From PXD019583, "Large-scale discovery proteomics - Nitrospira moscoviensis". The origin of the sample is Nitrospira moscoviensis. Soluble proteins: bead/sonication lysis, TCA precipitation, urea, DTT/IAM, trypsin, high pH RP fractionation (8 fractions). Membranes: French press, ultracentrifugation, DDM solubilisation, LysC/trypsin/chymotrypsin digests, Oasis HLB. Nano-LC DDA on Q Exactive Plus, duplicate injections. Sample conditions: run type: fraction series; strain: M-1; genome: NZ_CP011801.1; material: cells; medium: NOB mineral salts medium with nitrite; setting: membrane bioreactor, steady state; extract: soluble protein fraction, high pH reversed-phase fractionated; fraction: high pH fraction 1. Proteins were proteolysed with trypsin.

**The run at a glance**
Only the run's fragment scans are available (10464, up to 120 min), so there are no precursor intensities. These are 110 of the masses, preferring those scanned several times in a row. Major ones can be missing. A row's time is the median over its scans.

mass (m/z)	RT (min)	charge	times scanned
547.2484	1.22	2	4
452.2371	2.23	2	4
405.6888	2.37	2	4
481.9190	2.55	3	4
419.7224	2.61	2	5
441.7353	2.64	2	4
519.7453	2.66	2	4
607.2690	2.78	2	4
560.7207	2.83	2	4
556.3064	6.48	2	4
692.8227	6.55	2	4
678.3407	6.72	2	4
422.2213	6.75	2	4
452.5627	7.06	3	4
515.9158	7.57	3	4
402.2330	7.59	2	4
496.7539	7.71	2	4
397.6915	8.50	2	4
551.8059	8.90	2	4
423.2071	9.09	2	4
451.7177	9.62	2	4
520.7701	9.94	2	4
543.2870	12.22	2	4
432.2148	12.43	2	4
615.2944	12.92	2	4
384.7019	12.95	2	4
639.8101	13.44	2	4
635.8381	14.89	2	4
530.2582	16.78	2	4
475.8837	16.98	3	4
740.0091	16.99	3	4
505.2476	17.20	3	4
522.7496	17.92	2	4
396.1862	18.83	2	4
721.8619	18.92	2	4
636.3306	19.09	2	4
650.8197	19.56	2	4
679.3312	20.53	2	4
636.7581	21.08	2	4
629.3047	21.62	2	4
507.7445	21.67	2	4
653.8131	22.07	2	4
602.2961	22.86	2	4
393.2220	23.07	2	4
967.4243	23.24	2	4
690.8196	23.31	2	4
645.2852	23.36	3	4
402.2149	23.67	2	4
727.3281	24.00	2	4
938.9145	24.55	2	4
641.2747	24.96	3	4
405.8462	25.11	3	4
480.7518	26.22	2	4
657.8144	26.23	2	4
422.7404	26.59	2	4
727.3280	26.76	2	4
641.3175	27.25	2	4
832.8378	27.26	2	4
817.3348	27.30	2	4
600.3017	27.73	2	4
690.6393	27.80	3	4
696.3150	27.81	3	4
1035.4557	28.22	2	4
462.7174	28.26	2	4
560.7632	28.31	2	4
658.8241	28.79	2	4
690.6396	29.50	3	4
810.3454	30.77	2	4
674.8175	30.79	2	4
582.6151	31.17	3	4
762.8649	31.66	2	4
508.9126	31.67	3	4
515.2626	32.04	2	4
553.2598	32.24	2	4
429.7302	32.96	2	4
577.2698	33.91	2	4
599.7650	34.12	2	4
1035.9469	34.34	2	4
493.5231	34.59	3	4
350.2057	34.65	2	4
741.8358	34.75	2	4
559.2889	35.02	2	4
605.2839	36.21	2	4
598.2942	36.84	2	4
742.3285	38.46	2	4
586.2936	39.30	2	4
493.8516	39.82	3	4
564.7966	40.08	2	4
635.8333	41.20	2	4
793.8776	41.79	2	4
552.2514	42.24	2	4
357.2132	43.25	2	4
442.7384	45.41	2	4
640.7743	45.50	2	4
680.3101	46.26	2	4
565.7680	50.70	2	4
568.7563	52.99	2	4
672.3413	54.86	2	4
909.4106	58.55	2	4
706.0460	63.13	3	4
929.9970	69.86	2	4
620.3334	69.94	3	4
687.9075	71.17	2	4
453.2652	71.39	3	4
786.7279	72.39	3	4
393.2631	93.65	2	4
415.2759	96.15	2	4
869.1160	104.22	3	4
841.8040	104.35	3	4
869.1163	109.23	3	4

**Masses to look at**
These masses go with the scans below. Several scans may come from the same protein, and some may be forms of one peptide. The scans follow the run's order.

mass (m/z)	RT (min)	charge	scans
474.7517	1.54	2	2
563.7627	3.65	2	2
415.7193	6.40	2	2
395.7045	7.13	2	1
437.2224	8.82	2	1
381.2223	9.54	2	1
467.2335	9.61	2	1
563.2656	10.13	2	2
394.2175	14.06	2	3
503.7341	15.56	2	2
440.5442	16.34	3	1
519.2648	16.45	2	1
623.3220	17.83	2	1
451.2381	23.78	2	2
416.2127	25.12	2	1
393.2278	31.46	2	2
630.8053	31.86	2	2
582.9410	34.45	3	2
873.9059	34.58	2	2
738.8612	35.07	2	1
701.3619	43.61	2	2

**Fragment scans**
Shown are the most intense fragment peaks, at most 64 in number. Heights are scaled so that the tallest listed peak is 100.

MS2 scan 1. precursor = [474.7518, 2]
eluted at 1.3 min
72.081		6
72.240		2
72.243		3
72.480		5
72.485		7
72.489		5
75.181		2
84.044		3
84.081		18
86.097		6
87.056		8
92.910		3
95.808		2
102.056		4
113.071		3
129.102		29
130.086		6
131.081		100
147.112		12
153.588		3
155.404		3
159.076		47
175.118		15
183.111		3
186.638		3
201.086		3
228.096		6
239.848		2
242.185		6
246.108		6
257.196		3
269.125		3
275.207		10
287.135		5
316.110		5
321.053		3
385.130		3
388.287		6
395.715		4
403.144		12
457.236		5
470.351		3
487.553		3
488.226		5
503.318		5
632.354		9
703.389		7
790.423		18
Match: SASAEDIKK (prob. 0.99)
Ion assignments: 131.081 a2; 159.076 b2; 129.102 y1-H2O; 84.081 Imm-K-NH3; 790.423 y7; 147.112 y1; 403.144 int(SAED); 275.207 y2; 632.354 y5; 703.389 y6; 86.097 Imm-L/I; 242.185 int(IK); 388.287 y3; 228.096 b3-H2O; 246.108 b3; 130.086 y1-NH3; 316.110 int(AED); 503.318 y4; 395.715 y7++; 102.056 Imm-E; 257.196 y2-H2O; 201.086 int(AE); 84.044 Imm-E-H2O

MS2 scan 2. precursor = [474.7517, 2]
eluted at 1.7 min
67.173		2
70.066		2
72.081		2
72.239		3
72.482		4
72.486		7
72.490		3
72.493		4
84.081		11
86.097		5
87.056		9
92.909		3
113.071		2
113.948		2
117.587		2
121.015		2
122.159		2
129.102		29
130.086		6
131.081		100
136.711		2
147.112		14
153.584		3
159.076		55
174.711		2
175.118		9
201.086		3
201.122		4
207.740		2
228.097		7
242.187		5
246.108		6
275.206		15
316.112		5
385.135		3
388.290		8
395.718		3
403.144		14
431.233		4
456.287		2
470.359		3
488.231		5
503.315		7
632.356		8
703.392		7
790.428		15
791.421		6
The same precursor as scan 1 and at about the same time. Recurring here: that scan's y1, y2, y3, y4, y5, y6, y7 and y7++.
Match: SASAEDIKK (prob. 0.99)
Ion assignments: 131.081 a2; 159.076 b2; 129.102 y1-H2O; 275.206 y2; 790.428 y7; 403.144 int(SAED); 147.112 y1; 84.081 Imm-K-NH3; 632.356 y5; 388.290 y3; 703.392 y6; 503.315 y4; 228.097 b3-H2O; 130.086 y1-NH3; 246.108 b3; 242.187 int(IK); 86.097 Imm-L/I; 316.112 int(AED); 431.233 y8++; 395.718 y7++; 201.086 int(AE)

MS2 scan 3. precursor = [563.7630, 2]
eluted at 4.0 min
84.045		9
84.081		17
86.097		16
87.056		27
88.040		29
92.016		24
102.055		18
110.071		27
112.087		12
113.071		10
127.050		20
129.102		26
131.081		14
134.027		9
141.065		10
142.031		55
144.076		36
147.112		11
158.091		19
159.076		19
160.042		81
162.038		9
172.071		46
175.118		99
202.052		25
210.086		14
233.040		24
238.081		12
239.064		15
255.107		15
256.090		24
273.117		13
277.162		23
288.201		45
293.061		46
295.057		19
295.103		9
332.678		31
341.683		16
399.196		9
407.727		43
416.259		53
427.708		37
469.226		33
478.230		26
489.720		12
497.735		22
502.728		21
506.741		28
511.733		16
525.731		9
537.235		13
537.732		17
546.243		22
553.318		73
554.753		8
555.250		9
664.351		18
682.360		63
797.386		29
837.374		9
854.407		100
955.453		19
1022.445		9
Match: NGTGDEHQLR (prob. 0.99)
Ion assignments: 854.407 y7; 175.118 y1; 553.318 y4; 682.360 y5; 416.259 y3; 172.071 b2; 288.201 y2; 427.708 y7++; 144.076 a2; 469.226 y8-H2O++; 332.678 y5-H2O++; 88.040 Imm-D; 797.386 y6; 506.741 y9++; 110.071 Imm-H; 87.056 a1; 478.230 y8++; 256.090 b3-NH3; 497.735 y9-H2O++; 159.076 int(GT); 158.091 y1-NH3; 955.453 y8; 664.351 y5-H2O; 102.055 Imm-E; 341.683 y5++; 86.097 Imm-L/I; 255.107 b3-H2O; 131.081 int(GT-CO); 273.117 b3; 112.087 Imm-R-NH3; 141.065 int(GT-H2O); 84.045 Imm-E-H2O; 399.196 y6++; 555.250 precursor-NH3++; 837.374 y7-NH3; 554.753 precursor-H2O++

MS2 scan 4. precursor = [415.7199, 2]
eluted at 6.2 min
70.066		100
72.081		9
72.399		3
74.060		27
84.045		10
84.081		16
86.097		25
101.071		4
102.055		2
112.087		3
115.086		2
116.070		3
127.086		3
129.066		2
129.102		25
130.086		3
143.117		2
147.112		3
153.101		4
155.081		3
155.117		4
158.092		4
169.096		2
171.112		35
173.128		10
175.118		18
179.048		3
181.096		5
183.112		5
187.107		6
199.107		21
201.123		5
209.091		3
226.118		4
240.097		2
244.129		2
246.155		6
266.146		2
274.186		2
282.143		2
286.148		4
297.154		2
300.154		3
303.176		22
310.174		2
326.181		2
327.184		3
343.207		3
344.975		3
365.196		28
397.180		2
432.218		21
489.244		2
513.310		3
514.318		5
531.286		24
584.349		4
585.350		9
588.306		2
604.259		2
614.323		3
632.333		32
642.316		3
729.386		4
Match: TPTVEQR (prob. 0.99)
Ion assignments: 70.066 Imm-P; 171.112 a2; 632.333 y5; 365.196 y6++; 74.060 a1; 531.286 y4; 303.176 y2; 199.107 b2; 432.218 y3; 175.118 y1; 173.128 int(TV-CO); 84.045 Imm-E-H2O; 72.081 Imm-V; 201.123 int(TV); 181.096 b2-H2O; 183.112 int(TV-H2O); 286.148 y2-NH3; 101.071 Imm-Q; 729.386 y6; 158.092 y1-NH3; 300.154 b3; 112.087 Imm-R-NH3; 614.323 y5-H2O; 282.143 b3-H2O; 266.146 y4++; 102.055 Imm-E

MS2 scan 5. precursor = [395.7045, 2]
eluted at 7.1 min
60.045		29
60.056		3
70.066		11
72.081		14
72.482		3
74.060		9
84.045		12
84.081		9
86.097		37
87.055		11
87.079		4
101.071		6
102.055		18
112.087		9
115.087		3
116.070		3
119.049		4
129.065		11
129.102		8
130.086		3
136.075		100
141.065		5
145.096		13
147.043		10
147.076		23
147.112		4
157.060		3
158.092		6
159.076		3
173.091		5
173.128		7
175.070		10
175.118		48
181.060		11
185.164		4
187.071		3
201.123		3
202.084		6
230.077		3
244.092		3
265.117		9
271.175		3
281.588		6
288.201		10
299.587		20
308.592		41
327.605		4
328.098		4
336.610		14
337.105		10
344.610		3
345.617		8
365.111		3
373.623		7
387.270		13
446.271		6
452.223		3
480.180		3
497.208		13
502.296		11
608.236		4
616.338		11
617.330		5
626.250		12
Match: SSNDVLR (prob. 0.98)
Ion assignments: 175.118 y1; 86.097 Imm-L/I; 60.045 a1; 147.076 a2; 72.081 Imm-V; 387.270 y3; 616.338 y5; 502.296 y4; 87.055 Imm-N; 288.201 y2; 175.070 b2; 112.087 Imm-R-NH3; 158.092 y1-NH3; 271.175 y2-NH3; 157.060 b2-H2O

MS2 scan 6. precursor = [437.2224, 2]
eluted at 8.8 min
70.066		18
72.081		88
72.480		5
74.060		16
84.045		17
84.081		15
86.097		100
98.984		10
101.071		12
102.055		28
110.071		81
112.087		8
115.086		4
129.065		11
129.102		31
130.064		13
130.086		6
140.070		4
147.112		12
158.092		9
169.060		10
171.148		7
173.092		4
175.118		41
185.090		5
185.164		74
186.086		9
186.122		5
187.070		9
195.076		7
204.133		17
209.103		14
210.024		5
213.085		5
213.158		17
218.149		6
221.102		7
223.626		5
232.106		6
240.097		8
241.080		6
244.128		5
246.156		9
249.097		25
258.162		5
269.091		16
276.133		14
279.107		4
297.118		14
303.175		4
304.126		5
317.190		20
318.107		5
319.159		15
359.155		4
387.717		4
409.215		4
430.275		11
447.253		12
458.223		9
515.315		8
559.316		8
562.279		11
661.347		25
Match: EGQEIAAR (prob. 0.99)
Ion assignments: 86.097 Imm-L/I; 175.118 y1; 102.055 a1; 317.190 y3; 84.045 Imm-E-H2O; 297.118 b3-H2O; 101.071 Imm-Q; 430.275 y4; 169.060 b2-H2O; 187.070 b2; 158.092 y1-NH3; 246.156 y2; 112.087 Imm-R-NH3; 559.316 y5

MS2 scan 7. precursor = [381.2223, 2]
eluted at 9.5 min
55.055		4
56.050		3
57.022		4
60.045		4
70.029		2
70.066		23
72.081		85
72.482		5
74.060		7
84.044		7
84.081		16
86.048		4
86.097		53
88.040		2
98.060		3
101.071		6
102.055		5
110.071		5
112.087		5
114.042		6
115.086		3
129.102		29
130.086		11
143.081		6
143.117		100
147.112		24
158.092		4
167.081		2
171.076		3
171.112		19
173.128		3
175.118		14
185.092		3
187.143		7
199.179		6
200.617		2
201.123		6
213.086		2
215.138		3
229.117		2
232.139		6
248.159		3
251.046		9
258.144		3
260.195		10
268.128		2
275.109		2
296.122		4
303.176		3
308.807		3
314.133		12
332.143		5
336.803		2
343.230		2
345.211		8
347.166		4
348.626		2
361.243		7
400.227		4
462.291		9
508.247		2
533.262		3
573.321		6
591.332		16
Match: AVETTLK (prob. 0.85)
Ion assignments: 143.117 a2; 72.081 Imm-V; 86.097 Imm-L/I; 129.102 y1-H2O; 147.112 y1; 171.112 b2; 84.081 Imm-K-NH3; 591.332 y5; 314.133 int(ETT-H2O); 130.086 y1-NH3; 260.195 y2; 462.291 y4; 74.060 Imm-T; 84.044 Imm-E-H2O; 187.143 int(TL-CO); 361.243 y3; 573.321 y5-H2O; 201.123 int(VE-CO); 102.055 Imm-E; 332.143 int(ETT); 215.138 int(TL); 229.117 int(VE); 343.230 y3-H2O

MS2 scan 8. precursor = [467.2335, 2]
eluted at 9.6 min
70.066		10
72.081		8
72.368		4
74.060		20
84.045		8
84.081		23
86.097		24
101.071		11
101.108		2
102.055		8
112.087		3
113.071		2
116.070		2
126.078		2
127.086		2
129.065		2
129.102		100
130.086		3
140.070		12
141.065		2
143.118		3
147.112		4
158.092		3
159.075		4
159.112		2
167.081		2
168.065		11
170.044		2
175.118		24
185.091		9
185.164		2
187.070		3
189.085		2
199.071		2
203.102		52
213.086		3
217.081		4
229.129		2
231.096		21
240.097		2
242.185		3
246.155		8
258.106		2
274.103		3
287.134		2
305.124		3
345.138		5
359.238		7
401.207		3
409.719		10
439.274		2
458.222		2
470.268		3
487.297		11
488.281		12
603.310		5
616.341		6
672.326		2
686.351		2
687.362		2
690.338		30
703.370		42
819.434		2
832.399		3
Match: TESEQLAR (prob. 0.99)
Ion assignments: 203.102 a2; 703.370 y6; 86.097 Imm-L/I; 175.118 y1; 231.096 b2; 74.060 a1; 101.071 Imm-Q; 487.297 y4; 102.055 Imm-E; 246.155 y2; 84.045 Imm-E-H2O; 359.238 y3; 616.341 y5; 345.138 int(SEQ); 217.081 int(ES); 112.087 Imm-R-NH3; 158.092 y1-NH3; 213.086 b2-H2O; 470.268 y4-NH3; 229.129 y2-NH3; 189.085 int(ES-CO); 240.097 int(EQ-H2O); 258.106 int(EQ); 199.071 int(ES-H2O); 458.222 int(SEQL)

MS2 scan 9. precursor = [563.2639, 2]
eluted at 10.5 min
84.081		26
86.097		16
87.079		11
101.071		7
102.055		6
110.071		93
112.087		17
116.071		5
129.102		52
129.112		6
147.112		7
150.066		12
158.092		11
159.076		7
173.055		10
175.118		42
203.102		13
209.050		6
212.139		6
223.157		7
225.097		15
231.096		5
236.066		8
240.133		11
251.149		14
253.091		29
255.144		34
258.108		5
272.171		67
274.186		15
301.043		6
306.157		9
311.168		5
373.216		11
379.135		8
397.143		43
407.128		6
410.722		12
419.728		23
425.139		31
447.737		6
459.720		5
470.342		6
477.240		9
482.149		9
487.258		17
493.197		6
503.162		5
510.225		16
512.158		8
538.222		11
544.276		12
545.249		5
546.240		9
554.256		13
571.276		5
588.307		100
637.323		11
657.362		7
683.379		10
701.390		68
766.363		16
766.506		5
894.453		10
Match: GDDHLTNTPR (prob. 0.99)
Ion assignments: 588.307 y5; 110.071 Imm-H; 701.390 y6; 272.171 y2; 397.143 a4; 175.118 y1; 255.144 y2-NH3; 425.139 b4; 253.091 int(DH); 419.728 y7++; 487.258 y4; 112.087 Imm-R-NH3; 510.225 a5; 86.097 Imm-L/I; 225.097 int(DH-CO); 251.149 int(HL); 554.256 precursor-H2O++; 410.722 y7-H2O++; 538.222 b5; 373.216 y3; 158.092 y1-NH3; 173.055 b2; 683.379 y6-H2O; 477.240 y8++; 129.112 Imm-R; 407.128 b4-H2O; 571.276 y5-NH3

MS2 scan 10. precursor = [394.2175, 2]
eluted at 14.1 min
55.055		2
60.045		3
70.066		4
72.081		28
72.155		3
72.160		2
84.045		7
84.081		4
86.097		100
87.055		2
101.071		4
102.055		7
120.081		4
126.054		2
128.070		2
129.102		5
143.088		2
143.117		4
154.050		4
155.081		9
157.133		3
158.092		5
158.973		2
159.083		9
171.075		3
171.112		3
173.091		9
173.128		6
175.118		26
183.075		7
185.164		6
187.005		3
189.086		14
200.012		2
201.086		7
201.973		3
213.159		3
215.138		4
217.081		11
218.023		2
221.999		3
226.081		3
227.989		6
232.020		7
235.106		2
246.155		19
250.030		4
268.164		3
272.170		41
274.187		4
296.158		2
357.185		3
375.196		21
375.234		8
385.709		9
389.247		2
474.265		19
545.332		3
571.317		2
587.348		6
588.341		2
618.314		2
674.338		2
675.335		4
Match: EALVEAR (prob. 0.85)
Ion assignments: 86.097 Imm-L/I; 72.081 Imm-V; 175.118 y1; 375.196 y3; 246.155 y2; 474.265 y4; 173.091 a2; 84.045 Imm-E-H2O; 201.086 b2; 102.055 a1; 183.075 b2-H2O; 587.348 y5; 185.164 int(LV-CO); 158.092 y1-NH3; 213.159 int(LV); 357.185 y3-H2O; 296.158 b3-H2O

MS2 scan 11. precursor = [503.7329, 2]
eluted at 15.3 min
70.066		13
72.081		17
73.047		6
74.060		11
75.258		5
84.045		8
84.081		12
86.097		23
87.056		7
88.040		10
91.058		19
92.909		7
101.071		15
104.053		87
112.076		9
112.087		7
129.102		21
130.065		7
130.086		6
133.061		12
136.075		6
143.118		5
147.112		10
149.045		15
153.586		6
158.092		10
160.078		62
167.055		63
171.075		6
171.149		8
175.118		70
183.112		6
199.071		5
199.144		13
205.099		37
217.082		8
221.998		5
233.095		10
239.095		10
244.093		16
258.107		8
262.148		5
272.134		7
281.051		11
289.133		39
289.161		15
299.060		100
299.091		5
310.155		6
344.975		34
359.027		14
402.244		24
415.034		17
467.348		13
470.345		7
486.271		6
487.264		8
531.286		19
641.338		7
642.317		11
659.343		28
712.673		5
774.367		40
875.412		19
Match: MTDQELNR (prob. 0.99)
Ion assignments: 104.053 Imm-M; 175.118 y1; 774.367 y6; 205.099 a2; 659.343 y5; 402.244 y3; 86.097 Imm-L/I; 875.412 y7; 531.286 y4; 101.071 Imm-Q; 289.161 y2; 642.317 y5-NH3; 74.060 Imm-T; 158.092 y1-NH3; 233.095 b2; 88.040 Imm-D; 84.045 Imm-E-H2O; 87.056 Imm-N; 112.087 Imm-R-NH3; 272.134 y2-NH3; 641.338 y5-H2O

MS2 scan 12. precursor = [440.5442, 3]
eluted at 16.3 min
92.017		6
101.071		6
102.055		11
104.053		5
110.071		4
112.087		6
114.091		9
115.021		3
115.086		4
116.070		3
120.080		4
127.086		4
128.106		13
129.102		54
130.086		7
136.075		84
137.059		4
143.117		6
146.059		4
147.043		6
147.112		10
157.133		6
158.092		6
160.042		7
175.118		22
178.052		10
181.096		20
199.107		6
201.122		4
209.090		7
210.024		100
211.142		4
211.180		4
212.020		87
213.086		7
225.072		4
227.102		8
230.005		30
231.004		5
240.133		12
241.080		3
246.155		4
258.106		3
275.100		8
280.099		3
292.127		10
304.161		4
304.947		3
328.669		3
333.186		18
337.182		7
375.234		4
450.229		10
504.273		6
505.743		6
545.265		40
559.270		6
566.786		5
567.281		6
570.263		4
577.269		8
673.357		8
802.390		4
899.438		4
Match: YQEPEKPDASR (prob. 0.98)
Ion assignments: 136.075 Imm-Y; 545.265 y5; 175.118 y1; 333.186 y3; 102.055 Imm-E; 292.127 b2; 450.229 y8++; 275.100 b2-NH3; 673.357 y6; 337.182 y6++; 101.071 Imm-Q; 505.743 y9-H2O++; 158.092 y1-NH3; 112.087 Imm-R-NH3; 570.263 y10-NH3++; 328.669 y6-NH3++

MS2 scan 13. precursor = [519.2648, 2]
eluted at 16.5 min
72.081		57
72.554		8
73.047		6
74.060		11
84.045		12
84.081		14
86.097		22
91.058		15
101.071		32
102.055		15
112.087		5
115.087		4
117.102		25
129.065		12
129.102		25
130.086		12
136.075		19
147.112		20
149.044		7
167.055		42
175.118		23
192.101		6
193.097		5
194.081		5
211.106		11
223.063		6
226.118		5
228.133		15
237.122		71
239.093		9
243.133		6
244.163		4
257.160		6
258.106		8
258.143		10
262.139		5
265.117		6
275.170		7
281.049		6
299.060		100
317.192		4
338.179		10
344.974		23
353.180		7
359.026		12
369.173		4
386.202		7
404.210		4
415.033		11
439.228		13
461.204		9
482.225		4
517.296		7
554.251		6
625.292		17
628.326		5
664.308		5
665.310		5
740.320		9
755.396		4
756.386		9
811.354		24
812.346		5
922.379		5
Match: TYQQLEQK (prob. 0.99)
Ion assignments: 237.122 a2; 101.071 Imm-Q; 129.102 y1-H2O; 86.097 Imm-L/I; 147.112 y1; 136.075 Imm-Y; 102.055 Imm-E; 84.081 Imm-K-NH3; 130.086 y1-NH3; 84.045 Imm-E-H2O; 74.060 a1; 258.143 y2-NH3; 756.386 y6-NH3; 275.170 y2; 517.296 y4; 386.202 y3-H2O; 265.117 b2; 257.160 y2-H2O; 628.326 y5-NH3; 755.396 y6-H2O; 404.210 y3

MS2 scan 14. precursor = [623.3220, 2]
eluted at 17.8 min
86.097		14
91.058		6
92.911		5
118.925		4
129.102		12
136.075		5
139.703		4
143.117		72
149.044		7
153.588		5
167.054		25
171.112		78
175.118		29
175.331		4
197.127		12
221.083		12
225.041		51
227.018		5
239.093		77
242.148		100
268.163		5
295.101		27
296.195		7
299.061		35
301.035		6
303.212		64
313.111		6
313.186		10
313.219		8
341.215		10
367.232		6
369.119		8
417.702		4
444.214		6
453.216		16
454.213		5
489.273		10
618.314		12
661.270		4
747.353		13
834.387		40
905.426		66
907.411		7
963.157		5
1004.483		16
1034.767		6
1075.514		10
Match: GLAVASEEADKR (prob. 0.99)
Ion assignments: 242.148 b3; 171.112 b2; 143.117 a2; 905.426 y8; 303.212 y2; 834.387 y7; 175.118 y1; 1004.483 y9; 453.216 y8++; 86.097 Imm-L/I; 747.353 y6; 618.314 y5; 341.215 b4; 1075.514 y10; 489.273 y4; 313.219 a4; 444.214 y8-H2O++; 417.702 y7++

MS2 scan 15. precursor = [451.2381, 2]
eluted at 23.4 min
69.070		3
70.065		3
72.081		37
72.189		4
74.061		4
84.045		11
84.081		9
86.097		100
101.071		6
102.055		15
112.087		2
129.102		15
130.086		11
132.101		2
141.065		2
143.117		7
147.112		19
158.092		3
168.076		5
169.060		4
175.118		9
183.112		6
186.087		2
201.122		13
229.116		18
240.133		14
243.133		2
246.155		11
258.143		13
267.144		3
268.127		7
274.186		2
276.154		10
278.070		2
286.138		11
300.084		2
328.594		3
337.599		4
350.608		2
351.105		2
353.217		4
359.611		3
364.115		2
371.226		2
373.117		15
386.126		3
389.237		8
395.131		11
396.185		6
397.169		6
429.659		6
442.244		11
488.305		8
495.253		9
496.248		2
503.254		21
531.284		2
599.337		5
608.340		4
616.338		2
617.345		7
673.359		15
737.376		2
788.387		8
Match: IDGIGAEAR (prob. 0.99)
Ion assignments: 86.097 Imm-L/I; 503.254 y5; 229.116 b2; 102.055 Imm-E; 673.359 y7; 258.143 a3; 201.122 a2; 286.138 b3; 246.155 y2; 84.045 Imm-E-H2O; 175.118 y1; 788.387 y8; 268.127 b3-H2O; 158.092 y1-NH3; 616.338 y6; 112.087 Imm-R-NH3

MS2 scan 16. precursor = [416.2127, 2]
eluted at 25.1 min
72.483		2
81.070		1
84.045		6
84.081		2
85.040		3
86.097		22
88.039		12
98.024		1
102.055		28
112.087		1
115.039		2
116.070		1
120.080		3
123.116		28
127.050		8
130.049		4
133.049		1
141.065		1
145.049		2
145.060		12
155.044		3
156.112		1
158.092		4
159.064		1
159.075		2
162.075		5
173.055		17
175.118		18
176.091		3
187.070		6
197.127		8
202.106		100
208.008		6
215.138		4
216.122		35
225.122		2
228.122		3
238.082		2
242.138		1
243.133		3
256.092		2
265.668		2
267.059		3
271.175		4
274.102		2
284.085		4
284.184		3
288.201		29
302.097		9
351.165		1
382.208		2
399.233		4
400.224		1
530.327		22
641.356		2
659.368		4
Match: DGEIEIR (prob. 0.90)
Ion assignments: 288.201 y2; 102.055 Imm-E; 86.097 Imm-L/I; 530.327 y4; 175.118 y1; 173.055 b2; 145.060 a2; 88.039 a1; 302.097 b3; 84.045 Imm-E-H2O; 399.233 y3-H2O; 659.368 y5; 158.092 y1-NH3; 284.085 b3-H2O; 271.175 y2-NH3; 155.044 b2-H2O; 641.356 y5-H2O; 274.102 a3; 265.668 y4++; 112.087 Imm-R-NH3

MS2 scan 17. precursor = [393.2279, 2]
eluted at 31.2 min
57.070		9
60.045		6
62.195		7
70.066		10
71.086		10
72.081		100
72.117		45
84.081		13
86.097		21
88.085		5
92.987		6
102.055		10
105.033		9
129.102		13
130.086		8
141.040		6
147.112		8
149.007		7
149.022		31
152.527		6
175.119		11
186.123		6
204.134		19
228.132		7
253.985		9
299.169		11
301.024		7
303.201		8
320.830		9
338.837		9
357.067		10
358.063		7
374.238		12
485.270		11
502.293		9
Match: none found

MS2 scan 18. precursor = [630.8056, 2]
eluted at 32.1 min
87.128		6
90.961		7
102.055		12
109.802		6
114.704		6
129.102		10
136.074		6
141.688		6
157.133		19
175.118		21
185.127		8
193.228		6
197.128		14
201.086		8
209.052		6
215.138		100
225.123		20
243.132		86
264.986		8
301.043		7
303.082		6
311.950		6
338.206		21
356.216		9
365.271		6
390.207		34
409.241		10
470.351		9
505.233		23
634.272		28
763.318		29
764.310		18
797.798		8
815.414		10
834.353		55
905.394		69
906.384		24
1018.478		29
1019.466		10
Match: ELLAAEEDTNR (prob. 0.99)
Ion assignments: 215.138 a2; 243.132 b2; 905.394 y8; 834.353 y7; 390.207 y3; 1018.478 y9; 763.318 y6; 634.272 y5; 505.233 y4; 175.118 y1; 338.206 b3-H2O; 225.123 b2-H2O; 157.133 int(LA-CO); 102.055 a1; 409.241 b4-H2O; 356.216 b3; 185.127 int(LA); 201.086 int(AE)

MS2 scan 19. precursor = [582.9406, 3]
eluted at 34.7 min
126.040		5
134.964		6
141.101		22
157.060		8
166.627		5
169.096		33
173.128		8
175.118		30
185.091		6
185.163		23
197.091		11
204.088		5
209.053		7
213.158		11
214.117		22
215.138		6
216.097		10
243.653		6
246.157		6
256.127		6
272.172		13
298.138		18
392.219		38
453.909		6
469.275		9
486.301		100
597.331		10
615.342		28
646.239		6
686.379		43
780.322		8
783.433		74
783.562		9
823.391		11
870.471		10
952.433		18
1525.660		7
Match: VNTGTDSDSSPAEPTLR (prob. 0.90)
Ion assignments: 486.301 y4; 783.433 y7; 686.379 y6; 392.219 y7++; 169.096 int(PA); 175.118 y1; 615.342 y5; 214.117 b2; 141.101 int(PA-CO); 298.138 b3-NH3; 197.091 b2-NH3; 597.331 y5-H2O; 216.097 int(NT); 469.275 y4-NH3; 243.653 y4++; 185.091 int(SP); 215.138 int(TL); 256.127 int(SPA)

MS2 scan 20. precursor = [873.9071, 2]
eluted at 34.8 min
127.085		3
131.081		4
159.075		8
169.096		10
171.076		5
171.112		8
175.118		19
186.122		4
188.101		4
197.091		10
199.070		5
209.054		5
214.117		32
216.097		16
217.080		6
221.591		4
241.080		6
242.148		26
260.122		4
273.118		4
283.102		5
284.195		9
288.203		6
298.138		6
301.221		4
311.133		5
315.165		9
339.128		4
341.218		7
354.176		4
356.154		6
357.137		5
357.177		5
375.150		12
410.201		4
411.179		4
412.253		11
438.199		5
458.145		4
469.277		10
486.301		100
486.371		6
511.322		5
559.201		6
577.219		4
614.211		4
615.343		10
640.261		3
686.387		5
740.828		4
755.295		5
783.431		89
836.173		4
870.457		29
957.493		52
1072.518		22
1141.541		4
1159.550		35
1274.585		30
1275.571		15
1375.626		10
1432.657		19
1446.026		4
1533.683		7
Same neutral mass as scan 19, at another charge and at about the same time. Shared peaks include that scan's b2, y1, y4, y5, y6 and y7.
Match: VNTGTDSDSSPAEPTLR (prob. 0.99)
Ion assignments: 486.301 y4; 783.431 y7; 957.493 y9; 1159.550 y11; 214.117 b2; 1274.585 y12; 870.457 y8; 1072.518 y10; 1432.657 y14; 175.118 y1; 216.097 int(NT); 375.150 int(TGTD); 197.091 b2-NH3; 1375.626 y13; 469.277 y4-NH3; 615.343 y5; 169.096 int(PA); 315.165 b3; 159.075 int(TG); 1533.683 y15; 217.080 int(TD); 288.203 y2; 298.138 b3-NH3; 199.070 int(TD-H2O); 686.387 y6; 354.176 b4-H2O; 188.101 int(NT-CO); 273.118 int(NTG); 131.081 int(TG-CO); 260.122 int(TGT); 186.122 a2; 1141.541 y11-H2O

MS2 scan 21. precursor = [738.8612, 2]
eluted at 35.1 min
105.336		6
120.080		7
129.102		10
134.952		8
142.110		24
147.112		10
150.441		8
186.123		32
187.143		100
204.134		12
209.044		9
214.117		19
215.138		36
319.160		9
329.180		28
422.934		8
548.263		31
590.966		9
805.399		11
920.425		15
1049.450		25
Match: TINVEDSAVTQDGK (prob. 0.99)
Ion assignments: 187.143 a2; 215.138 b2; 186.123 y2-H2O; 548.263 y5; 329.180 b3; 214.117 int(NV); 920.425 y9; 204.134 y2; 805.399 y8; 147.112 y1; 129.102 y1-H2O; 319.160 y3

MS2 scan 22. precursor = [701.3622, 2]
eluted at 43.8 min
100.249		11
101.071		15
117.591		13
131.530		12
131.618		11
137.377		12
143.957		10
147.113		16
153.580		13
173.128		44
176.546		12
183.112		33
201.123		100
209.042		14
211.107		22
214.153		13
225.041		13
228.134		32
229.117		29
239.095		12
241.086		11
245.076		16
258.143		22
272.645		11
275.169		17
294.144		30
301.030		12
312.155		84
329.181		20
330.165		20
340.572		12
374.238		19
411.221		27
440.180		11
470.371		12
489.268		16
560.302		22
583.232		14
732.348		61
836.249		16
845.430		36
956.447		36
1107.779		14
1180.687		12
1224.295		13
Match: EVTVQLGDADVQK (prob. 0.99)
Ion assignments: 201.123 a2; 312.155 b3-H2O; 732.348 y7; 845.430 y8; 228.134 int(VQ); 229.117 b2; 411.221 b4-H2O; 560.302 y5; 211.107 b2-H2O; 258.143 y2-NH3; 330.165 b3; 329.181 int(TVQ); 374.238 y3; 275.169 y2; 147.113 y1; 489.268 y4; 101.071 Imm-Q

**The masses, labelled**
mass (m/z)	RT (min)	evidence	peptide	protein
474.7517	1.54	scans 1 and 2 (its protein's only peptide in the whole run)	SASAEDIKK	dnaJ (rests on one peptide)
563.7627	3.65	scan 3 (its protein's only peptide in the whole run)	NGTGDEHQLR	Uncharacterized protein (A0A0K2GGR2) (rests on one peptide)
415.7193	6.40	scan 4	TPTVEQR	Putative Tn7-like transposition protein C (A0A0K2G6J0)
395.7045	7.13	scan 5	SSNDVLR	TonB protein (A0A0K2GGK2)
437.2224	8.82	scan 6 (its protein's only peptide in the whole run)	EGQEIAAR	pstS (rests on one peptide)
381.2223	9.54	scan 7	AVETTLK	TonB protein (A0A0K2GGK2)
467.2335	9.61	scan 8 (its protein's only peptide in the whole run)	TESEQLAR	fdsA (rests on one peptide)
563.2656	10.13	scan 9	GDDHLTNTPR	gltX
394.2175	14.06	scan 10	EALVEAR	Uncharacterized protein (A0A0K2GF38)
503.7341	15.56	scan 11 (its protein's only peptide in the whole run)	MTDQELNR	Uncharacterized protein (A0A0K2GGN5) (rests on one peptide)
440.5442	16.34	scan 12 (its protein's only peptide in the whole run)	YQEPEKPDASR	Type I restriction modification DNA specificity domain-containing protein (A0A0K2GCI1) (rests on one peptide)
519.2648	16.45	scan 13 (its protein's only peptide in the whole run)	TYQQLEQK	Uncharacterized protein (A0A0K2G799) (rests on one peptide)
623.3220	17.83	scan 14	GLAVASEEADKR	Uncharacterized protein (A0A0K2GF38)
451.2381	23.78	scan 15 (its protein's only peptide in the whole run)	IDGIGAEAR	ackA (rests on one peptide)
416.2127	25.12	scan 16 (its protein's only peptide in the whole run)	DGEIEIR	YCII-related domain-containing protein (A0A0K2G7D6) (rests on one peptide)
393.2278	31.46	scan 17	unlabelled	-
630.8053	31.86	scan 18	ELLAAEEDTNR	DNA2/NAM7 helicase helicase domain-containing protein (A0A0K2G6J9)
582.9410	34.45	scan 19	VNTGTDSDSSPAEPTLR	Putative Tn7-like transposition protein C (A0A0K2G6J0)
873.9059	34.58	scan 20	VNTGTDSDSSPAEPTLR	Putative Tn7-like transposition protein C (A0A0K2G6J0)
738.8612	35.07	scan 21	TINVEDSAVTQDGK	DUF3386 family protein (A0A0K2GCX5)
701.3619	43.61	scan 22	EVTVQLGDADVQK	DUF3386 family protein (A0A0K2GCX5)

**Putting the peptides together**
- Scans 4, 19 and 20: 2 peptides of Putative Tn7-like transposition protein C (NITMOv2_0118, A0A0K2G6J0). These scans cover residues 131-137 and 487-503 of its 530 residues.
- Scans 5 and 7: 2 peptides of TonB protein (NITMOv2_3698, A0A0K2GGK2). These scans cover residues 133-139 and 242-248 of its 350 residues.
- Scans 10 and 14: 2 peptides of Uncharacterized protein (NITMOv2_3176, A0A0K2GF38). These scans cover residues 143-149 and 413-424 of its 481 residues.
- Scans 21 and 22: 2 peptides of DUF3386 family protein (NITMOv2_2388, A0A0K2GCX5). These scans cover residues 62-74 and 148-161 of its 224 residues.